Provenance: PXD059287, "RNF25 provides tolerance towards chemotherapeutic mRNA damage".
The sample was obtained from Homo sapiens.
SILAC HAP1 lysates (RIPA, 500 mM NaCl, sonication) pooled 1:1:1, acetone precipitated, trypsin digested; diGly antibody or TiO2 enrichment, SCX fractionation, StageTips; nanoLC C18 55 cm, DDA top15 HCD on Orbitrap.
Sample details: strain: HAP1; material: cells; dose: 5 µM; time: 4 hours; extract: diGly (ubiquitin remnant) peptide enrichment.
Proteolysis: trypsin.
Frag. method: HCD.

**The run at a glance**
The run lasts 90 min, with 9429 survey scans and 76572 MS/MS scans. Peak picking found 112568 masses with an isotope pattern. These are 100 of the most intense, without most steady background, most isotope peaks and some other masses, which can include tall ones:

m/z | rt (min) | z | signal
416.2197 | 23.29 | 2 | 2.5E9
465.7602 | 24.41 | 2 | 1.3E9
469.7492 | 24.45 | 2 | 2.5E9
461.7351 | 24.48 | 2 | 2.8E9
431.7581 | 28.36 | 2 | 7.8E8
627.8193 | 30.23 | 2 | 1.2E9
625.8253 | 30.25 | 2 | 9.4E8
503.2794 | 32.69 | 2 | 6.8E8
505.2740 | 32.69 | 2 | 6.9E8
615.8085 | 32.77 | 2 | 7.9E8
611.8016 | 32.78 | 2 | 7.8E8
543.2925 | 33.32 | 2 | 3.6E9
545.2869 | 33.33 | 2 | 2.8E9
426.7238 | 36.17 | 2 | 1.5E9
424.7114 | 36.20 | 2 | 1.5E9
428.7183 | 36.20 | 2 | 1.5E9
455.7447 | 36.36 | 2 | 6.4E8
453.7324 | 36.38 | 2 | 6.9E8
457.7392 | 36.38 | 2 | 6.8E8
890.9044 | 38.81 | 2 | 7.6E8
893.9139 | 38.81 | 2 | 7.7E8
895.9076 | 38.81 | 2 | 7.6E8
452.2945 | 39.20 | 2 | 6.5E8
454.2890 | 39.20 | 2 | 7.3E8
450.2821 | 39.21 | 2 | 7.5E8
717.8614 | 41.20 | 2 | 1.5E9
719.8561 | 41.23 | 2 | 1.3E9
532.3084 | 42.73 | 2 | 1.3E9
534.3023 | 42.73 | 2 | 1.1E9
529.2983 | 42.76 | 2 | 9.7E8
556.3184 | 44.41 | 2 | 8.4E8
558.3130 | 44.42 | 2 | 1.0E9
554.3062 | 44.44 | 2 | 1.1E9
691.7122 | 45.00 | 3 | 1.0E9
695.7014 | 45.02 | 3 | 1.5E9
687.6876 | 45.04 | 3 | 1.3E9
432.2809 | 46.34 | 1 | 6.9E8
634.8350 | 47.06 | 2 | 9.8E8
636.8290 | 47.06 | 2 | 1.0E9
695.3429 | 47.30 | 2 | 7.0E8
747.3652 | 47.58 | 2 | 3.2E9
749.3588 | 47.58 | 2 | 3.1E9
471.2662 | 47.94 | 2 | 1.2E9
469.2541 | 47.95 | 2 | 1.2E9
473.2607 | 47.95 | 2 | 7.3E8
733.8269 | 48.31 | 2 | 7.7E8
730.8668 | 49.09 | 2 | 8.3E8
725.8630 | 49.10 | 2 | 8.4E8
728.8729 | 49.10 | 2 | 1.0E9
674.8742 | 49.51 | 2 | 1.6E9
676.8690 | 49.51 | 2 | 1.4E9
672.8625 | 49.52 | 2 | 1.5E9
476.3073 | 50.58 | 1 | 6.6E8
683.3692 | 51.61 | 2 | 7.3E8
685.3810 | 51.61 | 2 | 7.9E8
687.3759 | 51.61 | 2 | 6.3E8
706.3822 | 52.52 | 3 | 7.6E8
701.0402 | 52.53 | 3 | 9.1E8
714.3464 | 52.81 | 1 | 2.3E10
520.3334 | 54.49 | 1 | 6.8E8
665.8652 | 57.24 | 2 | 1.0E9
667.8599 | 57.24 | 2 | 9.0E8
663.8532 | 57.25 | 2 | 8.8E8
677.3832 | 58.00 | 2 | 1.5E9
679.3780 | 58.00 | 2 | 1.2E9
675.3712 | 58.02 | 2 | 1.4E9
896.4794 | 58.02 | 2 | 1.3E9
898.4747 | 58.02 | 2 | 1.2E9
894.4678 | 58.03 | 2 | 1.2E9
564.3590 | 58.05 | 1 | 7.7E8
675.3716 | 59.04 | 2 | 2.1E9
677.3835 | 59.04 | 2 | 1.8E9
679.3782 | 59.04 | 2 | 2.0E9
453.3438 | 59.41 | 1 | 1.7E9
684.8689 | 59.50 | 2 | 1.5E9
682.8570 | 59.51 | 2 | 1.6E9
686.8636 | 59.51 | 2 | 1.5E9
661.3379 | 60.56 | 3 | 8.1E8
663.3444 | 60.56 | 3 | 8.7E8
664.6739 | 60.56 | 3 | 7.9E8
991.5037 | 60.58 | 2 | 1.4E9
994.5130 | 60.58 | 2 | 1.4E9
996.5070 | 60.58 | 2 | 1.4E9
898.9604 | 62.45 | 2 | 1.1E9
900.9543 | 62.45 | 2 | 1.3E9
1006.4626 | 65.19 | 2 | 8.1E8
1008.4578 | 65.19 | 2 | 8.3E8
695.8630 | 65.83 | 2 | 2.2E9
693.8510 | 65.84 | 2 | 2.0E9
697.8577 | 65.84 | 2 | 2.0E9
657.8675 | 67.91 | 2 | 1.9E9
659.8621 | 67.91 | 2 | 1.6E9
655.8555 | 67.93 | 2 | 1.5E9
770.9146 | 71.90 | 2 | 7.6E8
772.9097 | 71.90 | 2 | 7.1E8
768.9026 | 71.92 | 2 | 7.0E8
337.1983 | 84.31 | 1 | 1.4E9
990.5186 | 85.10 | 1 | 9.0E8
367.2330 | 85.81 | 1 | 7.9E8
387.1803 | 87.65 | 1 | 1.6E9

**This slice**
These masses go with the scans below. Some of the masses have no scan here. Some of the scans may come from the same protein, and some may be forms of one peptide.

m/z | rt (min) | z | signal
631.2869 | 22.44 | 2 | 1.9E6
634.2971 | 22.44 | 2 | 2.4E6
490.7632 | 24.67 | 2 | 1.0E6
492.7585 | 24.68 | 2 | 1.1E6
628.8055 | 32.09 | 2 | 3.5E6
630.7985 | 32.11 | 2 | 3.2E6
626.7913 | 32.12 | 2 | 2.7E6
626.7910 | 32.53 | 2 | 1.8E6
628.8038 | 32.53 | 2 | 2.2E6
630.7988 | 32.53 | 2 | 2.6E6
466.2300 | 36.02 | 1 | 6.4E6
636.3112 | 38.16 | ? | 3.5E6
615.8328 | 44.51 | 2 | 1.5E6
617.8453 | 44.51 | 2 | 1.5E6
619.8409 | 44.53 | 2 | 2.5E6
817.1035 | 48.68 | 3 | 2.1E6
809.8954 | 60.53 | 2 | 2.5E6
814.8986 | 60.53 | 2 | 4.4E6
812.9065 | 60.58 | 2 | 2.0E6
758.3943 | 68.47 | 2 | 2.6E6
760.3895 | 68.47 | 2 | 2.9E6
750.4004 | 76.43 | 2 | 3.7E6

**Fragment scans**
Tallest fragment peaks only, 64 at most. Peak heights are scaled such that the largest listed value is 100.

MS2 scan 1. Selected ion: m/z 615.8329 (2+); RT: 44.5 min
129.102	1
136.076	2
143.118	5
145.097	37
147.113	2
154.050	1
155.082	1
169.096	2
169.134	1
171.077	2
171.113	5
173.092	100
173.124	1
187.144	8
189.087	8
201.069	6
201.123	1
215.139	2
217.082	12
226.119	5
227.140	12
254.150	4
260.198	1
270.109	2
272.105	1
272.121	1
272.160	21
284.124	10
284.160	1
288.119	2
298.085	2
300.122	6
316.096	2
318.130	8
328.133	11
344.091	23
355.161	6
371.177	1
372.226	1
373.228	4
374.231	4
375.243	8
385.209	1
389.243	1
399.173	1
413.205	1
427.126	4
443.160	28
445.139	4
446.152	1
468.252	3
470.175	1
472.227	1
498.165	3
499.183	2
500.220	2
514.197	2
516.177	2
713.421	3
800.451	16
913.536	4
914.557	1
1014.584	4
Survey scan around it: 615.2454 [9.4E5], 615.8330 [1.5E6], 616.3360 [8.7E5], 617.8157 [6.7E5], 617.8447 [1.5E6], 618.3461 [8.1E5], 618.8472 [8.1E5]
What each peak is: y(1) 147.113, y(2) 260.198, y(3) 389.243, y(6) 713.421, y(7) 800.451, y(8) 913.536, y(9) 1014.584, b(2) 217.082, b(3) 318.130, y(1)-H2O 129.102, b(3)-H2O 300.122, b(4)-H2O 413.205, a(2) 189.087
First choice: SETISVPQEIK
Confidence in the match: 99%
From: Molybdopterin synthase sulfur carrier subunit (MOCS2, O96033)

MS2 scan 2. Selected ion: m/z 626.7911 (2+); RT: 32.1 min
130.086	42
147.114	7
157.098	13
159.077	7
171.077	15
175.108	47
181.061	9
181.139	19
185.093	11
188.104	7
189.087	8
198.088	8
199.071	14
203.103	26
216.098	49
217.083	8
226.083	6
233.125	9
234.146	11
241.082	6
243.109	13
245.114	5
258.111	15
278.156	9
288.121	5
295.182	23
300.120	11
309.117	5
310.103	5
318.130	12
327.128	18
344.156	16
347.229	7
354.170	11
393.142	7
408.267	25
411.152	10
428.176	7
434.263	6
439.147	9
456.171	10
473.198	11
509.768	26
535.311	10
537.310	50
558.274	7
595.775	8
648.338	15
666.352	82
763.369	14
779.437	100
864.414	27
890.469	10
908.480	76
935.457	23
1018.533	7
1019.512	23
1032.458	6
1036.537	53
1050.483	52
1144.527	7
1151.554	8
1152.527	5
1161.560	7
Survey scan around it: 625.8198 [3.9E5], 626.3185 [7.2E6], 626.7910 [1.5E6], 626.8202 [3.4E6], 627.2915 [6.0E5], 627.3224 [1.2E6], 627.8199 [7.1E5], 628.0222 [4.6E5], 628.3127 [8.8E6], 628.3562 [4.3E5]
What each peak is: y(1) 147.114, y(2) 234.146, y(3) 347.229, y(4) 434.263, y(5) 535.311, y(6) 763.369, y(7) 864.414, y(8) 935.457, y(9) 1050.483, b(2) 203.103, b(3) 318.130, y(1)-NH3 130.086, b(2)-H2O 185.093, b(3)-H2O 300.120, a(2) 175.108, internal TDA 288.121
First choice: TTDATC[+125.0477]TSLSK
Confidence in the match: 90%
From: F-box/LRR-repeat protein 20 (FBXL20, Q96IG2)

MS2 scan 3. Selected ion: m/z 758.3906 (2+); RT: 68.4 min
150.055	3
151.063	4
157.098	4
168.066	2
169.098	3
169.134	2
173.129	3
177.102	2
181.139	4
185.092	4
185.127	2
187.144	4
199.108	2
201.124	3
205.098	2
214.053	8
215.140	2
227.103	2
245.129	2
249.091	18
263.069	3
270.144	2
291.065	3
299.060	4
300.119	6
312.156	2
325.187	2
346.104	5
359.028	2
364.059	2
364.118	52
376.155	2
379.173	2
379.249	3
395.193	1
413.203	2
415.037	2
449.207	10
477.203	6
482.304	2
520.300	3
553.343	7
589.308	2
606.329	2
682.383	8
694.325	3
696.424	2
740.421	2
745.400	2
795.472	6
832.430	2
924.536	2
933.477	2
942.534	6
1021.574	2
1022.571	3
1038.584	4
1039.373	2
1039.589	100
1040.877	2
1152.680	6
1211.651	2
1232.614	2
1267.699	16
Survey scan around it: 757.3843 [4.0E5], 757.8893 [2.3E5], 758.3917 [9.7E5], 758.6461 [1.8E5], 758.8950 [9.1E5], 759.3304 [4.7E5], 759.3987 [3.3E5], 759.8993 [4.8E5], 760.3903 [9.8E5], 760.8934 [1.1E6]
What each peak is: y(1) 181.139, y(4) 482.304, y(5) 553.343, y(6) 682.383, y(7) 795.472, y(8) 942.534, y(9) 1039.589, y(9)++ 520.300, y(10) 1152.680, y(11) 1267.699, b(2) 249.091, b(3) 364.118, b(4) 477.203, y(9)-H2O 1021.574, y(9)-NH3 1022.571, b(2)-CH4SO 185.092, b(3)-CH4SO 300.119, b(3)-H2O 346.104, b(4)-CH4SO 413.203, a(4) 449.207, internal TL-CO 187.144, internal TL 215.140, internal PF 245.129, internal M(+15.99)D 263.069, internal M(+15.99)DL 376.155
First choice: TM(+15.99)DLPFLEASTLR(+6.02)
Confidence in the match: 90%
From: 1-phosphatidylinositol 4,5-bisphosphate phosphodiesterase gamma-1 (PLCG1, P19174)

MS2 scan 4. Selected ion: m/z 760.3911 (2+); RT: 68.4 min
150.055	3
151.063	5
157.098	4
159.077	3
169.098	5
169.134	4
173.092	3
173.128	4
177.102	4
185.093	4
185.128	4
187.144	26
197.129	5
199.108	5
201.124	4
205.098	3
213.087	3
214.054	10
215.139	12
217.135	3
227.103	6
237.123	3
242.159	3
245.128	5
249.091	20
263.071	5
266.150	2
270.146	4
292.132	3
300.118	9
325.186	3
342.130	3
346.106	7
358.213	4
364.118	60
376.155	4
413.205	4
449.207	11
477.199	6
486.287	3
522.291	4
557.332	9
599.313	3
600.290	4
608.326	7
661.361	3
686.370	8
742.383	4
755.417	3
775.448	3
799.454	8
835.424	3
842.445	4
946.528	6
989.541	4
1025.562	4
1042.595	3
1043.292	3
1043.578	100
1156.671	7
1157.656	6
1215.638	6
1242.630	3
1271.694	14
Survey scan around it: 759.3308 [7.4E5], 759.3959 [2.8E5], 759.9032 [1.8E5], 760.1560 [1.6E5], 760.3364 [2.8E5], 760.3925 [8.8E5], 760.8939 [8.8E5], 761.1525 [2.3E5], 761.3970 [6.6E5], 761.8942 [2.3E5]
Against scan 3, the neutral mass is about 4.00 Da heavier. The peaks in common include that scan's b(2), b(3) and b(4). Moved by the same mass, divided by the ion's charge: that scan's y(5) to 557.332, y(6) to 686.370, y(8) to 946.528, y(9) to 1043.578, y(9)++ to 522.291.
What each peak is: y(1) 185.128, y(4) 486.287, y(5) 557.332, y(6) 686.370, y(7) 799.454, y(8) 946.528, y(9) 1043.578, y(9)++ 522.291, y(10) 1156.671, y(11) 1271.694, b(2) 249.091, b(3) 364.118, b(4) 477.199, y(9)-H2O 1025.562, b(2)-CH4SO 185.093, b(3)-CH4SO 300.118, b(3)-H2O 346.106, b(4)-CH4SO 413.205, a(4) 449.207, internal AS 159.077, internal TL-CO 187.144, internal TL-H2O 197.129, internal TL 215.139, internal PF-CO 217.135, internal PF 245.128, internal M(+15.99)D 263.071, internal LPF 358.213, internal M(+15.99)DL 376.155
First choice: TM(+15.99)DLPFLEASTLR(+10.01)
Confidence in the match: 99%
From: 1-phosphatidylinositol 4,5-bisphosphate phosphodiesterase gamma-1 (PLCG1, P19174)

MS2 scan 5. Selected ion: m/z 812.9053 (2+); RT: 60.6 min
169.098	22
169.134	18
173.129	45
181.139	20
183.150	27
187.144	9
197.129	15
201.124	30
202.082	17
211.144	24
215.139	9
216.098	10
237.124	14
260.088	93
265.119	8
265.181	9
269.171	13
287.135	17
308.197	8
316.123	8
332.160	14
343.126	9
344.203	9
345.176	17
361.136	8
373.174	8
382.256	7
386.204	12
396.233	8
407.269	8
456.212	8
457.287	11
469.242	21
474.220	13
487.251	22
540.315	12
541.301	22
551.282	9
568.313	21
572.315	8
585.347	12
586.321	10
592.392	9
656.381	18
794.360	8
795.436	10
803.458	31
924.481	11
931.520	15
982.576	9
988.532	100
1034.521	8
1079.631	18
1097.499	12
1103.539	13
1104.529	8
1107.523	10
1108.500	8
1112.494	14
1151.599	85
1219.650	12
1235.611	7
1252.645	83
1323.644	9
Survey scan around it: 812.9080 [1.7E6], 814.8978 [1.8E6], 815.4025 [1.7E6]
What each peak is: y(1) 181.139, y(2) 344.203, y(3) 457.287, y(4) 585.347, y(5) 656.381, y(6) 803.458, y(7) 931.520, y(8) 988.532, y(9) 1151.599, y(10) 1252.645, b(3) 260.088, b(4) 373.174, b(5) 474.220, y(10)-NH3 1235.611, b(5)-H2O 456.212, a(4) 345.176, internal IT-CO 187.144, internal IT-H2O 197.129, internal IT 215.139, internal TY-CO 237.124, internal TY 265.119
First choice: SGDITYGQFAQLYR(+6.02)
Confidence in the match: 99%
From: 1-phosphatidylinositol 4,5-bisphosphate phosphodiesterase gamma-1 (PLCG1, P19174)

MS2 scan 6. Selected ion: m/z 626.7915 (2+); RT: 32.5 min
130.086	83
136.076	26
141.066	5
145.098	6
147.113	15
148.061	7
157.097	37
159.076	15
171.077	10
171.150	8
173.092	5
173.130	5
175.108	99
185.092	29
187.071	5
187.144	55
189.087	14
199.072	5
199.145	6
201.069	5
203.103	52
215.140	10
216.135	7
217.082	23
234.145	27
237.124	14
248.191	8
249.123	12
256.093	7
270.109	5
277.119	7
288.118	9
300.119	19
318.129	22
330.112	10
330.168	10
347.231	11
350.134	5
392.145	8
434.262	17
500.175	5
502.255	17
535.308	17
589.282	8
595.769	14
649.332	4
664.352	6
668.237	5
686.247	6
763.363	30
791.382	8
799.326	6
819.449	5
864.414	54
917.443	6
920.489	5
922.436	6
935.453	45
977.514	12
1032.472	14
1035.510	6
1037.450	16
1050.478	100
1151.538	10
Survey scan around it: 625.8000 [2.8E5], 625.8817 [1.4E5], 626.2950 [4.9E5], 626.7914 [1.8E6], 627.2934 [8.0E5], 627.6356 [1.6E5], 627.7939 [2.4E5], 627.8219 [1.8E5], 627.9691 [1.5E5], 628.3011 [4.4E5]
The same precursor as scan 2 and at about the same time. Recurring here: scan 2's y(2), y(3), y(4), y(5), y(6), y(7), y(8) and y(9).
What each peak is: y(1) 147.113, y(2) 234.145, y(3) 347.231, y(4) 434.262, y(5) 535.308, y(6) 763.363, y(7) 864.414, y(8) 935.453, y(9) 1050.478, b(2) 203.103, b(3) 318.129, y(1)-NH3 130.086, y(2)-H2O 216.135, y(8)-H2O 917.443, y(9)-H2O 1032.472, b(2)-H2O 185.092, b(3)-H2O 300.119, a(2) 175.108, internal AT-CO 145.098, internal DA-CO 159.076, internal TS-H2O 171.077, internal AT 173.092, internal DA 187.071, internal TS 189.087, internal TD-H2O 199.072, internal TD 217.082, internal TDA-H2O 270.109, internal TDA 288.118, internal TC[+125.0477] 330.112
First choice: TTDATC[+125.0477]TSLSK
Confidence in the match: 90%
From: F-box/LRR-repeat protein 20 (FBXL20, Q96IG2)

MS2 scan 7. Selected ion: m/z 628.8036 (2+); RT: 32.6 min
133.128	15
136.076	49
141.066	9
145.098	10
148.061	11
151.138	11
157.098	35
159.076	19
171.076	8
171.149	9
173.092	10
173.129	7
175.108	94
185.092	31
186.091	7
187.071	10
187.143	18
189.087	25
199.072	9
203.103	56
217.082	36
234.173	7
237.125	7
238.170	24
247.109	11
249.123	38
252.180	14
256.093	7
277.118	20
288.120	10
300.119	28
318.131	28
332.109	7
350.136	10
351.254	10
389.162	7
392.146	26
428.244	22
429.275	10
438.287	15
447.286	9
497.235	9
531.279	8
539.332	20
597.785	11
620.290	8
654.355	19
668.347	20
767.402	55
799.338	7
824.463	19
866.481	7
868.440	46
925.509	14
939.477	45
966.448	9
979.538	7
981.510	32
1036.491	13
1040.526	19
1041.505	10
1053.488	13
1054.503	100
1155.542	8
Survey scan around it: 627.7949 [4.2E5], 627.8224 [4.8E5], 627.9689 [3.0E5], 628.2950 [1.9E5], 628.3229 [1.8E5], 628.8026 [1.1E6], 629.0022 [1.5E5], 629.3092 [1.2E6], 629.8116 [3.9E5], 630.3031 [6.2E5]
Against scan 6, this peptide measures about 4.02 Da heavier. Recurring here: that scan's b(2) and b(3). Moved by the same mass: scan 6's y(1) to 151.138, y(2) to 238.170, y(3) to 351.254, y(4) to 438.287, y(5) to 539.332.
What each peak is: y(1) 151.138, y(2) 238.170, y(3) 351.254, y(4) 438.287, y(5) 539.332, y(7) 868.440, y(8) 939.477, y(9) 1054.503, y(10) 1155.542, b(2) 203.103, b(3) 318.131, b(4) 389.162, y(1)-H2O 133.128, y(9)-H2O 1036.491, b(2)-H2O 185.092, b(3)-H2O 300.119, a(2) 175.108, precursor-NH3++ 620.290, internal AT-CO 145.098, internal DA-CO 159.076, internal TS-H2O 171.076, internal AT 173.092, internal DA 187.071, internal TS 189.087, internal TD-H2O 199.072, internal TD 217.082, internal TDA 288.120
First choice: TTDATC[+125.0477]TSLSK[+4.0251]
Confidence in the match: 90%
From: F-box/LRR-repeat protein 20 (FBXL20, Q96IG2)

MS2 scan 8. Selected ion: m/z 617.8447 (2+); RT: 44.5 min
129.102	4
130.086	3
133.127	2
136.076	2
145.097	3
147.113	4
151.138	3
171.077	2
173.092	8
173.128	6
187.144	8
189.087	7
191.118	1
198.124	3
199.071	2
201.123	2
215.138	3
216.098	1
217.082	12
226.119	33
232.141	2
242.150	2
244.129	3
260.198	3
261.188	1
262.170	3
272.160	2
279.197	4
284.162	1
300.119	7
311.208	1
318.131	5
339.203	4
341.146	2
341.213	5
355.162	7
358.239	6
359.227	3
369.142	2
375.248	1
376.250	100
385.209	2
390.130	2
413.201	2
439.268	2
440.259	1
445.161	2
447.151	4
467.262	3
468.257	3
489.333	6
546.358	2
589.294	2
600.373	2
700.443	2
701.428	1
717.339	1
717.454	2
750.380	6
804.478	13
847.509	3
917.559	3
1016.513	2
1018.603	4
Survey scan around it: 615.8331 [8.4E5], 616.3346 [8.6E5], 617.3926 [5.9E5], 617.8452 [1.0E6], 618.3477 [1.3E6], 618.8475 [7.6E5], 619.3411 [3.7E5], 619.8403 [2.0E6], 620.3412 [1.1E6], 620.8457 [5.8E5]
Relative to scan 1, this peptide measures about 4.02 Da heavier. Shared peaks include scan 1's b(2) and b(3). Moved by the same mass: scan 1's y(1) to 151.138, y(7) to 804.478, y(8) to 917.559, y(9) to 1018.603.
What each peak is: y(1) 151.138, y(6)++ 359.227, y(7) 804.478, y(8) 917.559, y(9) 1018.603, b(2) 217.082, b(3) 318.131, y(1)-H2O 133.127, y(5)-H2O 600.373, b(2)-H2O 199.071, b(3)-H2O 300.119, b(4)-H2O 413.201, a(2) 189.087
First choice: SETISVPQEIK(+4.03)
Confidence in the match: 99%
From: Molybdopterin synthase sulfur carrier subunit (MOCS2, O96033)

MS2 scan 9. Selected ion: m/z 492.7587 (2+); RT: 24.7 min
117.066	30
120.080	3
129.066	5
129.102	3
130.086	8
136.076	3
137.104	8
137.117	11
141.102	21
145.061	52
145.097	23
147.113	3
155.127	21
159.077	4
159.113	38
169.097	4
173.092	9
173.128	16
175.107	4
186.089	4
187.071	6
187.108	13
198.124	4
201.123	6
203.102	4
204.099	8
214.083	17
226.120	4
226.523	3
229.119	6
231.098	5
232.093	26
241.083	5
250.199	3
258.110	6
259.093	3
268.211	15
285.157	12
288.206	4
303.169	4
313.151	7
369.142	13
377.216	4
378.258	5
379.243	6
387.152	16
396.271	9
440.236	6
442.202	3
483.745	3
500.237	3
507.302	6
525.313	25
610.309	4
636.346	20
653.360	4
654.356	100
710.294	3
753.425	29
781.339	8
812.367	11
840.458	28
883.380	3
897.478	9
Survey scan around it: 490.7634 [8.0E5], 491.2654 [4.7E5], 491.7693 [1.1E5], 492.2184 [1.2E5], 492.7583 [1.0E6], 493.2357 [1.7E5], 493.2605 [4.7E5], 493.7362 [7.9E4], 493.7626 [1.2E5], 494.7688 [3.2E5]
What each peak is: y(1) 155.127, y(2) 268.211, y(3) 396.271, y(4) 525.313, y(5) 654.356, y(6) 753.425, y(6)++ 377.216, y(7) 840.458, y(8) 897.478, b(2) 145.061, b(3) 232.093, y(1)-H2O 137.117, y(2)-H2O 250.199, y(3)-H2O 378.258, y(3)-NH3 379.243, y(4)-H2O 507.302, y(5)-H2O 636.346, y(8)-H2O++ 440.236, b(3)-H2O 214.083, b(4)-H2O 313.151, a(2) 117.066, a(3) 204.099, internal SV-CO 159.113, internal SV-H2O 169.097, internal SV 187.108, internal VE-CO 201.123, internal VE 229.119, internal EE-CO 231.098, internal EE-H2O 241.083, internal EQ 258.110, internal EE 259.093, internal EEQ-H2O 369.142, internal EEQ 387.152, internal EEQL 500.237
First choice: SGSVEEQLK(+8.01)
Confidence in the match: 99%
From: NAD(P)H oxidoreductase RTN4IP1, mitochondrial (RTN4IP1, Q8WWV3)

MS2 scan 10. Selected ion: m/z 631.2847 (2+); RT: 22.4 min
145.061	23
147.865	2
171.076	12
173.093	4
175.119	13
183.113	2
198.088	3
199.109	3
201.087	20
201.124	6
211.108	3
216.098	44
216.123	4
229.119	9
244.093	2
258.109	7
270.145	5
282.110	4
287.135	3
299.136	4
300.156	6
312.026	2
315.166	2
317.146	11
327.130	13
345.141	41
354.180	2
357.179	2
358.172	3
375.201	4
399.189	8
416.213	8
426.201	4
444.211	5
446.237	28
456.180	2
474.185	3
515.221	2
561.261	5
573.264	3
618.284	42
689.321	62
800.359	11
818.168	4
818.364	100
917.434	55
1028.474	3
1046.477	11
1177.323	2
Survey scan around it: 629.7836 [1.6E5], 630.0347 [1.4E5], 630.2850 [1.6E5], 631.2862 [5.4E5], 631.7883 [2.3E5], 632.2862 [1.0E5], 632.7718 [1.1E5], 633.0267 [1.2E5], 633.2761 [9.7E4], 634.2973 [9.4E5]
What each peak is: y(1) 175.119, y(3) 375.201, y(4) 446.237, y(5) 561.261, y(6) 618.284, y(7) 689.321, y(8) 818.364, y(9) 917.434, y(10) 1046.477, b(2) 145.061, b(3) 216.098, b(4) 345.141, b(5) 444.211, y(2)-NH3 287.135, y(3)-NH3 358.172, y(8)-H2O 800.359, y(10)-H2O 1028.474, b(3)-H2O 198.088, b(4)-H2O 327.130, b(5)-H2O 426.201, a(4) 317.146, a(5) 416.213, internal AE-CO 173.093, internal AE 201.087, internal EV-CO 201.124, internal EV-H2O 211.108, internal EV 229.119, internal AGD 244.093, internal GAE 258.109, internal AEV 300.156, internal GAEV 357.179
First choice: SGAEVEAGDAAER
Confidence in the match: 99%
From: Ribonucleoprotein PTB-binding 1 (RAVER1, Q8IY67)

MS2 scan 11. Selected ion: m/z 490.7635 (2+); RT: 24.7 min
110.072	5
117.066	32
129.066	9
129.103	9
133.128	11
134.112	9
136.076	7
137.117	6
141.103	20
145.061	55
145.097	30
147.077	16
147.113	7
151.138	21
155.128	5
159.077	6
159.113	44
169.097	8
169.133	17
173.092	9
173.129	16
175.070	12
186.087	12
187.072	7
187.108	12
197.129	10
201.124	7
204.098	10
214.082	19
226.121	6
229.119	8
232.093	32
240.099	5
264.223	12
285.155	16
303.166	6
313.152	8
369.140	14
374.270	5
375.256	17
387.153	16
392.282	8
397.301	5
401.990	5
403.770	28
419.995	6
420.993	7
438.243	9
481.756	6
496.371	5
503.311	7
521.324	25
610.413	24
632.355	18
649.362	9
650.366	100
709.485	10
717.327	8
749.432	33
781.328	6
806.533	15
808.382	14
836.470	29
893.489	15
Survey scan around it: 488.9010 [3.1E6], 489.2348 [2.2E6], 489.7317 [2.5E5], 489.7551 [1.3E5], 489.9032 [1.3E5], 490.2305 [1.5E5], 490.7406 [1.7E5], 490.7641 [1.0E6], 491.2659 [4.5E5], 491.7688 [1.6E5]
Relative to scan 9, this peptide measures about 3.99 Da lighter. Shared peaks include that scan's b(2) and b(3). Shifted by that mass: that scan's y(1) to 151.138, y(2) to 264.223, y(3) to 392.282, y(4) to 521.324, y(5) to 650.366.
What each peak is: y(1) 151.138, y(2) 264.223, y(3) 392.282, y(4) 521.324, y(5) 650.366, y(6) 749.432, y(7) 836.470, y(8) 893.489, b(2) 145.061, b(3) 232.093, y(1)-H2O 133.128, y(1)-NH3 134.112, y(3)-H2O 374.270, y(3)-NH3 375.256, y(4)-H2O 503.311, y(5)-H2O 632.355, y(8)-H2O++ 438.243, b(3)-H2O 214.082, b(4)-H2O 313.152, a(2) 117.066, a(3) 204.098, precursor-H2O++ 481.756, internal SV-CO 159.113, internal SV-H2O 169.097, internal SV 187.108, internal VE-CO 201.124, internal VE 229.119, internal EEQ-H2O 369.140, internal EEQ 387.153
First choice: SGSVEEQLK(+4.03)
Confidence in the match: 99%
From: NAD(P)H oxidoreductase RTN4IP1, mitochondrial (RTN4IP1, Q8WWV3)

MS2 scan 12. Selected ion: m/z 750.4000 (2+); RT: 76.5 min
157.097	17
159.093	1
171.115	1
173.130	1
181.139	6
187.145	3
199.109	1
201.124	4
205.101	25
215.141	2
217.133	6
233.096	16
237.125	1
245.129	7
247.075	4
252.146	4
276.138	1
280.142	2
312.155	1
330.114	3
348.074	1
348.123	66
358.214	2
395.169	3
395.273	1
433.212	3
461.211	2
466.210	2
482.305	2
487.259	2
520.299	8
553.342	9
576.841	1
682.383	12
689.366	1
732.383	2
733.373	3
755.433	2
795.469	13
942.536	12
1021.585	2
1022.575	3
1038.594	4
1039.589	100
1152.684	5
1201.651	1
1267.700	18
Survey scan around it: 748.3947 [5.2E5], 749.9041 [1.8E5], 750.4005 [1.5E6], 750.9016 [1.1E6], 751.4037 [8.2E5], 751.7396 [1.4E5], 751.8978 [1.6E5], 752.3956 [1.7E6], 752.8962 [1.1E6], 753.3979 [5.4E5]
Compared with scan 3, this peptide measures about 15.98 Da lighter. The peaks in common include scan 3's y(5), y(6), y(7), y(8), y(9), y(9)++, y(10) and y(11). Shifted by that mass: that scan's b(4) to 461.211.
What each peak is: y(1) 181.139, y(3) 395.273, y(4) 482.305, y(5) 553.342, y(6) 682.383, y(7) 795.469, y(8) 942.536, y(9) 1039.589, y(9)++ 520.299, y(10) 1152.684, y(10)++ 576.841, y(11) 1267.700, b(2) 233.096, b(3) 348.123, b(4) 461.211, y(9)-H2O 1021.585, b(3)-H2O 330.114, a(2) 205.101, a(4) 433.212, internal TL-CO 187.145, internal TL 215.141, internal PF-CO 217.133, internal PF 245.129, internal MD 247.075, internal LPF 358.214, internal PFLE 487.259
First choice: TMDLPFLEASTLR(+6.02)
Confidence in the match: 99%
From: 1-phosphatidylinositol 4,5-bisphosphate phosphodiesterase gamma-1 (PLCG1, P19174)

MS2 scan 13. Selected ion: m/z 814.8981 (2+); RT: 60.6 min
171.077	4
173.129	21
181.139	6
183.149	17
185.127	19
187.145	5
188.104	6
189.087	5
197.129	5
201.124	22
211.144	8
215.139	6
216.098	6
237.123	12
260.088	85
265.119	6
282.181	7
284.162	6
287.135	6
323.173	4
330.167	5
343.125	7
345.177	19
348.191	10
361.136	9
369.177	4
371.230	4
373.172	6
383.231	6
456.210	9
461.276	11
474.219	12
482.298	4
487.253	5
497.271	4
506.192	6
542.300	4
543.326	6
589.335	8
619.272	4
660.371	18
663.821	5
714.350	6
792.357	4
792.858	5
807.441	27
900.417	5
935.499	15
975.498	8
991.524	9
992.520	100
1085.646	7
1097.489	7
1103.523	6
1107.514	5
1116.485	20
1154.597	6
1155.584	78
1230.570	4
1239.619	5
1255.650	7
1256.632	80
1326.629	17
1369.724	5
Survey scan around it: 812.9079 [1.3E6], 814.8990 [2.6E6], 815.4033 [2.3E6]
Compared with scan 5, this peptide measures about 3.99 Da heavier. Shared peaks include that scan's b(3), b(4) and b(5). Shifted by that mass: that scan's y(1) to 185.127, y(2) to 348.191, y(3) to 461.276, y(4) to 589.335, y(5) to 660.371.
What each peak is: y(1) 185.127, y(2) 348.191, y(3) 461.276, y(4) 589.335, y(5) 660.371, y(6) 807.441, y(7) 935.499, y(8) 992.520, y(9) 1155.584, y(10) 1256.632, y(11) 1369.724, b(3) 260.088, b(4) 373.172, b(5) 474.219, y(8)-NH3 975.498, b(5)-H2O 456.210, b(6)-H2O 619.272, a(4) 345.177, internal IT-CO 187.145, internal IT-H2O 197.129, internal IT 215.139, internal TY-CO 237.123, internal TY 265.119, internal DIT 330.167
First choice: SGDITYGQFAQLYR(+10.01)
Confidence in the match: 99%
From: 1-phosphatidylinositol 4,5-bisphosphate phosphodiesterase gamma-1 (PLCG1, P19174)

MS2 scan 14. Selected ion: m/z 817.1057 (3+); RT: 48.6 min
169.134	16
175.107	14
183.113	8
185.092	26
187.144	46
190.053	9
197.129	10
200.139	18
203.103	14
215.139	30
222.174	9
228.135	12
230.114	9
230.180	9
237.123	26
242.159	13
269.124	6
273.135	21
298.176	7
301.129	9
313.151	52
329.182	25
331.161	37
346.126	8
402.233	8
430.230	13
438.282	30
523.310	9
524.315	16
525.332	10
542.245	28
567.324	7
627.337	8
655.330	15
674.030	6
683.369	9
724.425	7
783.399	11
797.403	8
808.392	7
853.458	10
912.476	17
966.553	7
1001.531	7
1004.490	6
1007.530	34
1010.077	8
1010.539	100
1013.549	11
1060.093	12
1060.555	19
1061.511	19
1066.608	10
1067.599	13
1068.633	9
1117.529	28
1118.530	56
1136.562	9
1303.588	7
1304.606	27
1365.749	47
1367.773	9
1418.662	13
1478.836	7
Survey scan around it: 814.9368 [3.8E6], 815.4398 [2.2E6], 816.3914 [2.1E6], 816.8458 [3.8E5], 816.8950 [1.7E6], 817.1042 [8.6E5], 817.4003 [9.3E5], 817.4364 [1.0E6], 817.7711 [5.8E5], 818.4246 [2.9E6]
What each peak is: y(2) 222.174, y(8) 797.403, y(10) 1007.530, y(11) 1136.562, y(13) 1365.749, y(13)++ 683.369, y(14) 1478.836, y(17)++ 912.476, y(19)++ 1010.539, b(2) 203.103, b(3) 331.161, b(4) 430.230, y(19)-H2O++ 1001.531, b(2)-H2O 185.092, b(3)-H2O 313.151, a(2) 175.107, a(4) 402.233, internal PVT 298.176, internal TQV 329.182, internal TED 346.126, internal PVTED 542.245, internal PVTEDL 655.330
First choice: TTQVPVTEDLPK(+4.03)EPLGSTNSEAK(+4.03)
Confidence in the match: 90%
From: PR domain zinc finger protein 2 (PRDM2, Q13029)

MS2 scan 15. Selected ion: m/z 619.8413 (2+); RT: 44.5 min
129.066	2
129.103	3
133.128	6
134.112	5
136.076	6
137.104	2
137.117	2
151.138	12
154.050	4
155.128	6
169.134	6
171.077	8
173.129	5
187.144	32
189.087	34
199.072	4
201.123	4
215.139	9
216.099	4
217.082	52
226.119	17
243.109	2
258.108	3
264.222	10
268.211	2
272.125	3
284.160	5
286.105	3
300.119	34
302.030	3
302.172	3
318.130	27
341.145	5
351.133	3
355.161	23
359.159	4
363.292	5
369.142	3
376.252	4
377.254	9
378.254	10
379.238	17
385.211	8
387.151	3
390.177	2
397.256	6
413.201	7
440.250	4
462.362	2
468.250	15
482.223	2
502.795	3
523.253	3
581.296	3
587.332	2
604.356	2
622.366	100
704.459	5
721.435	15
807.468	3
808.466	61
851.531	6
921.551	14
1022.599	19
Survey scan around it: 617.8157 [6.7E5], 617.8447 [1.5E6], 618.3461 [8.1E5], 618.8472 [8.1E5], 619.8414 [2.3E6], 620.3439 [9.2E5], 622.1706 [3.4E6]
Against scan 1, this peptide measures about 8.02 Da heavier. Shared peaks include scan 1's b(2) and b(3). Moved by the same mass: scan 1's y(1) to 155.128, y(2) to 268.211, y(3) to 397.256, y(6) to 721.435, y(7) to 808.466.
What each peak is: y(1) 155.128, y(2) 268.211, y(3) 397.256, y(5) 622.366, y(6) 721.435, y(7) 808.466, y(8) 921.551, y(9) 1022.599, b(2) 217.082, b(3) 318.130, y(1)-H2O 137.117, y(5)-H2O 604.356, y(9)-H2O++ 502.795, b(2)-H2O 199.072, b(3)-H2O 300.119, b(4)-H2O 413.201, a(2) 189.087, internal IS-CO 173.129, internal TI-CO 187.144, internal IS 201.123, internal TI 215.139, internal PQ 226.119, internal QE 258.108, internal SVP 284.160, internal TIS 302.172, internal PQE 355.161
First choice: SETISVPQEIK(+8.01)
Confidence in the match: 99%
From: Molybdopterin synthase sulfur carrier subunit (MOCS2, O96033)

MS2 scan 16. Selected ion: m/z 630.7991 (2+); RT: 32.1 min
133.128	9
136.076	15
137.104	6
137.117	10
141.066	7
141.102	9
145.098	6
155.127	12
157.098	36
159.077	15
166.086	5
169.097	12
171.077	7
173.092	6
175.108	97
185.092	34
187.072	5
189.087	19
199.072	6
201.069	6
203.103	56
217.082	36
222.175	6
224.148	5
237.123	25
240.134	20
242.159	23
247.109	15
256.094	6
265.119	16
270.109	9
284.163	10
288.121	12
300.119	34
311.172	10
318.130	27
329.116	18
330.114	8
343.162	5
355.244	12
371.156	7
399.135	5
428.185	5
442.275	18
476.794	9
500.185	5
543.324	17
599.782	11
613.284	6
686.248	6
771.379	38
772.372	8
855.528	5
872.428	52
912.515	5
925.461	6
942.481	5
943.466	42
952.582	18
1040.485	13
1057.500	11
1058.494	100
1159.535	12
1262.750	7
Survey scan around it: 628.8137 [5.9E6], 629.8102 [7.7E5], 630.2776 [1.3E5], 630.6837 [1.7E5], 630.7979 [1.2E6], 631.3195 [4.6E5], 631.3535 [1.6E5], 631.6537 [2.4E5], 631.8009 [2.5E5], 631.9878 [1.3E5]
Relative to scan 6, the neutral mass is about 8.02 Da heavier. Shared peaks include scan 6's b(2) and b(3). Shifted by that mass: that scan's y(1) to 155.127, y(2) to 242.159, y(3) to 355.244, y(4) to 442.275, y(5) to 543.324.
What each peak is: y(1) 155.127, y(2) 242.159, y(3) 355.244, y(4) 442.275, y(5) 543.324, y(6) 771.379, y(7) 872.428, y(8) 943.466, y(9) 1058.494, y(10) 1159.535, b(2) 203.103, b(3) 318.130, y(1)-H2O 137.117, y(2)-H2O 224.148, y(8)-H2O 925.461, y(9)-H2O 1040.485, b(2)-H2O 185.092, b(3)-H2O 300.119, b(4)-H2O 371.156, a(2) 175.108, internal AT-CO 145.098, internal DA-CO 159.077, internal TS-H2O 171.077, internal AT 173.092, internal DA 187.072, internal TS 189.087, internal TD-H2O 199.072, internal TD 217.082, internal TDA-H2O 270.109, internal TDA 288.121, internal TC[+125.0477] 330.114
First choice: TTDATC[+125.0477]TSLSK[+8.0142]
Confidence in the match: 90%
From: F-box/LRR-repeat protein 20 (FBXL20, Q96IG2)

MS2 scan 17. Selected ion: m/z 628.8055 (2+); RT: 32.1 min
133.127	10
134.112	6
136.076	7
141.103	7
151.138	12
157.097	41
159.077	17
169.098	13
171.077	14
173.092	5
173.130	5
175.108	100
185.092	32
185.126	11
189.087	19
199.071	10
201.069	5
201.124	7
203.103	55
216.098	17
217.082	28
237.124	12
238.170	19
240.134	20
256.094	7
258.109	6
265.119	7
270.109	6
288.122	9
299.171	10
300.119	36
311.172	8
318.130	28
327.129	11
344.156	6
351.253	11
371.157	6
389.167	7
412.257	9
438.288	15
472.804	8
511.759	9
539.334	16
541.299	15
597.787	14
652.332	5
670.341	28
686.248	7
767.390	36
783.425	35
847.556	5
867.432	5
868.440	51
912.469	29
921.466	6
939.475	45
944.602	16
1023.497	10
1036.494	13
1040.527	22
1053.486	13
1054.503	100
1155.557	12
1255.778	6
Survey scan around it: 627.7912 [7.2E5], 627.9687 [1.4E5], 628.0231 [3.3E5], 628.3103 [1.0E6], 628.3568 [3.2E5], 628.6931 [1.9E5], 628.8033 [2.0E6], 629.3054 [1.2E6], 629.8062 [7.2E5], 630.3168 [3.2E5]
Same precursor as scan 7 and at about the same time. Shared peaks include that scan's y(2), y(3), y(4), y(5), y(7), y(8), y(9) and y(10).
What each peak is: y(1) 151.138, y(2) 238.170, y(3) 351.253, y(4) 438.288, y(5) 539.334, y(6) 767.390, y(7) 868.440, y(8) 939.475, y(9) 1054.503, y(10) 1155.557, b(2) 203.103, b(3) 318.130, b(4) 389.167, y(1)-H2O 133.127, y(1)-NH3 134.112, y(8)-H2O 921.466, y(9)-H2O 1036.494, b(2)-H2O 185.092, b(3)-H2O 300.119, b(4)-H2O 371.157, a(2) 175.108, internal TS-H2O 171.077, internal AT 173.092, internal SL-CO 173.130, internal TS 189.087, internal TD-H2O 199.071, internal SL 201.124, internal TD 217.082
First choice: TTDATC[+125.0477]TSLSK[+4.0251]
Confidence in the match: 90%
From: F-box/LRR-repeat protein 20 (FBXL20, Q96IG2)

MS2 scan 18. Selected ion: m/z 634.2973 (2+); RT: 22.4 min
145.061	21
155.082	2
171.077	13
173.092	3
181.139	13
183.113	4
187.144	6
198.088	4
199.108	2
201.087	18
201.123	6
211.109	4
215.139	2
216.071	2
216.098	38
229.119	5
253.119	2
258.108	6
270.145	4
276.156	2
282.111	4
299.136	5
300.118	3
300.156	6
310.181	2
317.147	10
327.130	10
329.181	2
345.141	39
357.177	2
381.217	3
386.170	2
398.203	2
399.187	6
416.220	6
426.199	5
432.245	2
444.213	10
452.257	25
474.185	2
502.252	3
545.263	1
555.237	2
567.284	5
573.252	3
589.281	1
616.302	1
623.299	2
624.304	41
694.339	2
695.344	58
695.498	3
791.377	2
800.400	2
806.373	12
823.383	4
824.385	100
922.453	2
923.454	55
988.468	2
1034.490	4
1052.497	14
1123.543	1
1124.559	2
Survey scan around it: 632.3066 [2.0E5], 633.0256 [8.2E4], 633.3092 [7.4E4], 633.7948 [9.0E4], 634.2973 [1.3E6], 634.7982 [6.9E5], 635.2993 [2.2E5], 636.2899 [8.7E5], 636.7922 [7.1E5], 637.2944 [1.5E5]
Against scan 10, the neutral mass is about 6.03 Da heavier. The peaks in common include that scan's b(2), b(3), b(4) and b(5). Shifted by that mass: that scan's y(1) to 181.139, y(3) to 381.217, y(4) to 452.257, y(5) to 567.284, y(6) to 624.304.
What each peak is: y(1) 181.139, y(2) 310.181, y(3) 381.217, y(4) 452.257, y(5) 567.284, y(6) 624.304, y(7) 695.344, y(8) 824.385, y(9) 923.454, y(10) 1052.497, y(11) 1123.543, b(2) 145.061, b(3) 216.098, b(4) 345.141, b(5) 444.213, b(6) 573.252, y(8)-H2O 806.373, y(10)-H2O 1034.490, b(3)-H2O 198.088, b(4)-H2O 327.130, b(5)-H2O 426.199, b(6)-H2O 555.237, a(4) 317.147, internal AE-CO 173.092, internal AE 201.087, internal EV-CO 201.123, internal EV-H2O 211.109, internal EV 229.119, internal GAE 258.108, internal AEV 300.156, internal GAEV 357.177
First choice: SGAEVEAGDAAER(+6.02)
Confidence in the match: 99%
From: Ribonucleoprotein PTB-binding 1 (RAVER1, Q8IY67)

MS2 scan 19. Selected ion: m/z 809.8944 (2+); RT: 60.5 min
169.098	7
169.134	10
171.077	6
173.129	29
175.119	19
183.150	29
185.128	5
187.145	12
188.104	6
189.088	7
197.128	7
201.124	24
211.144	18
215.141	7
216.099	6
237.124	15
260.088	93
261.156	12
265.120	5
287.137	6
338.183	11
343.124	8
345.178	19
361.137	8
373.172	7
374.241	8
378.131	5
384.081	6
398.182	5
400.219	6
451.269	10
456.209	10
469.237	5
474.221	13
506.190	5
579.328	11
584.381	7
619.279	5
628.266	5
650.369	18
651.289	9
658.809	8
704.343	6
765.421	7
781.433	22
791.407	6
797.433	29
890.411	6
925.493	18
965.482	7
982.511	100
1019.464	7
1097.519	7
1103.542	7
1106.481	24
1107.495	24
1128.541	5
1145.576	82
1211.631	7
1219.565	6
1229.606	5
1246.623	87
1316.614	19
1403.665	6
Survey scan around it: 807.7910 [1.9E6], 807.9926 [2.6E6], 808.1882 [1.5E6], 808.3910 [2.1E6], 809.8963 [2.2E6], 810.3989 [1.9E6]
Relative to scan 5, this peptide measures about 6.02 Da lighter. The peaks in common include scan 5's b(3), b(4) and b(5). Moved by the same mass: scan 5's y(1) to 175.119, y(2) to 338.183, y(3) to 451.269, y(4) to 579.328, y(5) to 650.369.
What each peak is: y(1) 175.119, y(2) 338.183, y(3) 451.269, y(4) 579.328, y(5) 650.369, y(6) 797.433, y(7) 925.493, y(8) 982.511, y(9) 1145.576, y(10) 1246.623, b(3) 260.088, b(4) 373.172, b(5) 474.221, y(8)-NH3 965.482, y(9)-NH3 1128.541, y(10)-NH3 1229.606, b(5)-H2O 456.209, b(6)-H2O 619.279, a(4) 345.178, internal IT-CO 187.145, internal IT-H2O 197.128, internal IT 215.141, internal TY-CO 237.124, internal TY 265.120
First choice: SGDITYGQFAQLYR
Confidence in the match: 99%
From: 1-phosphatidylinositol 4,5-bisphosphate phosphodiesterase gamma-1 (PLCG1, P19174)

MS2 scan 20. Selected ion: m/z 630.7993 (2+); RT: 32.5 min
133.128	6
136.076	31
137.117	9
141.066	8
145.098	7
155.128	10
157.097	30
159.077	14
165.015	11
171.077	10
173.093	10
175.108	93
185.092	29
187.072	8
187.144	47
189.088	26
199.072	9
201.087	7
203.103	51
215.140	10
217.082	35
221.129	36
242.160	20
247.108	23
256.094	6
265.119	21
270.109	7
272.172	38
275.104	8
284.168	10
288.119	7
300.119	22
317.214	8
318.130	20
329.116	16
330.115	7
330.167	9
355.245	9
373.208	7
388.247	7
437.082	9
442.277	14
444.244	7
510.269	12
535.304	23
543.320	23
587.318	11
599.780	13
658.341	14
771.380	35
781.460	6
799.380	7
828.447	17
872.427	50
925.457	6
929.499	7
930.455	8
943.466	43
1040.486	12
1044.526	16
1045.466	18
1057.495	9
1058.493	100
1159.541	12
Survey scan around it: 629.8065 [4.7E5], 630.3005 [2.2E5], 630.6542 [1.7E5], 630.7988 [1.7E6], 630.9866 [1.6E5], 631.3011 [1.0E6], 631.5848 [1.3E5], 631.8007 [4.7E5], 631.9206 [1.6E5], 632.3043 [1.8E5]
Same precursor as scan 16 and at about the same time. The peaks in common include that scan's y(3), y(4), y(5), y(6), y(7), y(8), y(9) and y(10).
What each peak is: y(1) 155.128, y(2) 242.160, y(3) 355.245, y(4) 442.277, y(5) 543.320, y(6) 771.380, y(7) 872.427, y(8) 943.466, y(9) 1058.493, y(10) 1159.541, b(2) 203.103, b(3) 318.130, y(1)-H2O 137.117, y(8)-H2O 925.457, y(9)-H2O 1040.486, b(2)-H2O 185.092, b(3)-H2O 300.119, a(2) 175.108, internal AT-CO 145.098, internal DA-CO 159.077, internal TS-H2O 171.077, internal AT 173.093, internal DA 187.072, internal TS 189.088, internal TD-H2O 199.072, internal TD 217.082, internal TDA-H2O 270.109, internal TDA 288.119, internal TC[+125.0477] 330.115
First choice: TTDATC[+125.0477]TSLSK[+8.0142]
Confidence in the match: 90%
From: F-box/LRR-repeat protein 20 (FBXL20, Q96IG2)

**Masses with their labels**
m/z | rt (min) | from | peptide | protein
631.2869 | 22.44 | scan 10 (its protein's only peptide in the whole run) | SGAEVEAGDAAER | RAVER1 (rests on one peptide)
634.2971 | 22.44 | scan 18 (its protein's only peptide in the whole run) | SGAEVEAGDAAER(+6.02) | RAVER1 (rests on one peptide)
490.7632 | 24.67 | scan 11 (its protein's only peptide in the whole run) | SGSVEEQLK(+4.03) | RTN4IP1 (rests on one peptide)
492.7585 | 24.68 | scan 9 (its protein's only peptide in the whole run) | SGSVEEQLK(+8.01) | RTN4IP1 (rests on one peptide)
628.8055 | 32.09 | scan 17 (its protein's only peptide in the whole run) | TTDATC[+125.0477]TSLSK[+4.0251] | FBXL20 (rests on one peptide)
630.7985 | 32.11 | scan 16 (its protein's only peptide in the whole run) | TTDATC[+125.0477]TSLSK[+8.0142] | FBXL20 (rests on one peptide)
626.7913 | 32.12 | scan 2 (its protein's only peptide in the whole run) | TTDATC[+125.0477]TSLSK | FBXL20 (rests on one peptide)
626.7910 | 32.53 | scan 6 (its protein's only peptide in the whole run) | TTDATC[+125.0477]TSLSK | FBXL20 (rests on one peptide)
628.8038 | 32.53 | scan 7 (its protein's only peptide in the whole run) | TTDATC[+125.0477]TSLSK[+4.0251] | FBXL20 (rests on one peptide)
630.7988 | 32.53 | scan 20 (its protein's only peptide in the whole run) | TTDATC[+125.0477]TSLSK[+8.0142] | FBXL20 (rests on one peptide)
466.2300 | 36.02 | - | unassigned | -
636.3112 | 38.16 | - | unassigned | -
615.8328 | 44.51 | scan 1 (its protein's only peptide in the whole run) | SETISVPQEIK | MOCS2 (rests on one peptide)
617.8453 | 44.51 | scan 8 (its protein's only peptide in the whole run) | SETISVPQEIK(+4.03) | MOCS2 (rests on one peptide)
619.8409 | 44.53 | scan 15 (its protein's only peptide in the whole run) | SETISVPQEIK(+8.01) | MOCS2 (rests on one peptide)
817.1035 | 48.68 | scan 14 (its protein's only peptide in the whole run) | TTQVPVTEDLPK(+4.03)EPLGSTNSEAK(+4.03) | PRDM2 (rests on one peptide)
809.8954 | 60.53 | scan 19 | SGDITYGQFAQLYR | PLCG1
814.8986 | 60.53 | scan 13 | SGDITYGQFAQLYR(+10.01) | PLCG1
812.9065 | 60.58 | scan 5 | SGDITYGQFAQLYR(+6.02) | PLCG1
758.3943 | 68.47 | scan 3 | TM(+15.99)DLPFLEASTLR(+6.02) | PLCG1
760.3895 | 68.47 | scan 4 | TM(+15.99)DLPFLEASTLR(+10.01) | PLCG1
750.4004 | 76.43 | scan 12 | TMDLPFLEASTLR(+6.02) | PLCG1

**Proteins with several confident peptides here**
- Scans 3, 4, 5, 12, 13 and 19: 2 peptides of 1-phosphatidylinositol 4,5-bisphosphate phosphodiesterase gamma-1 (PLCG1, P19174). These scans cover residues 205-218 and 227-239 of its 1290 residues.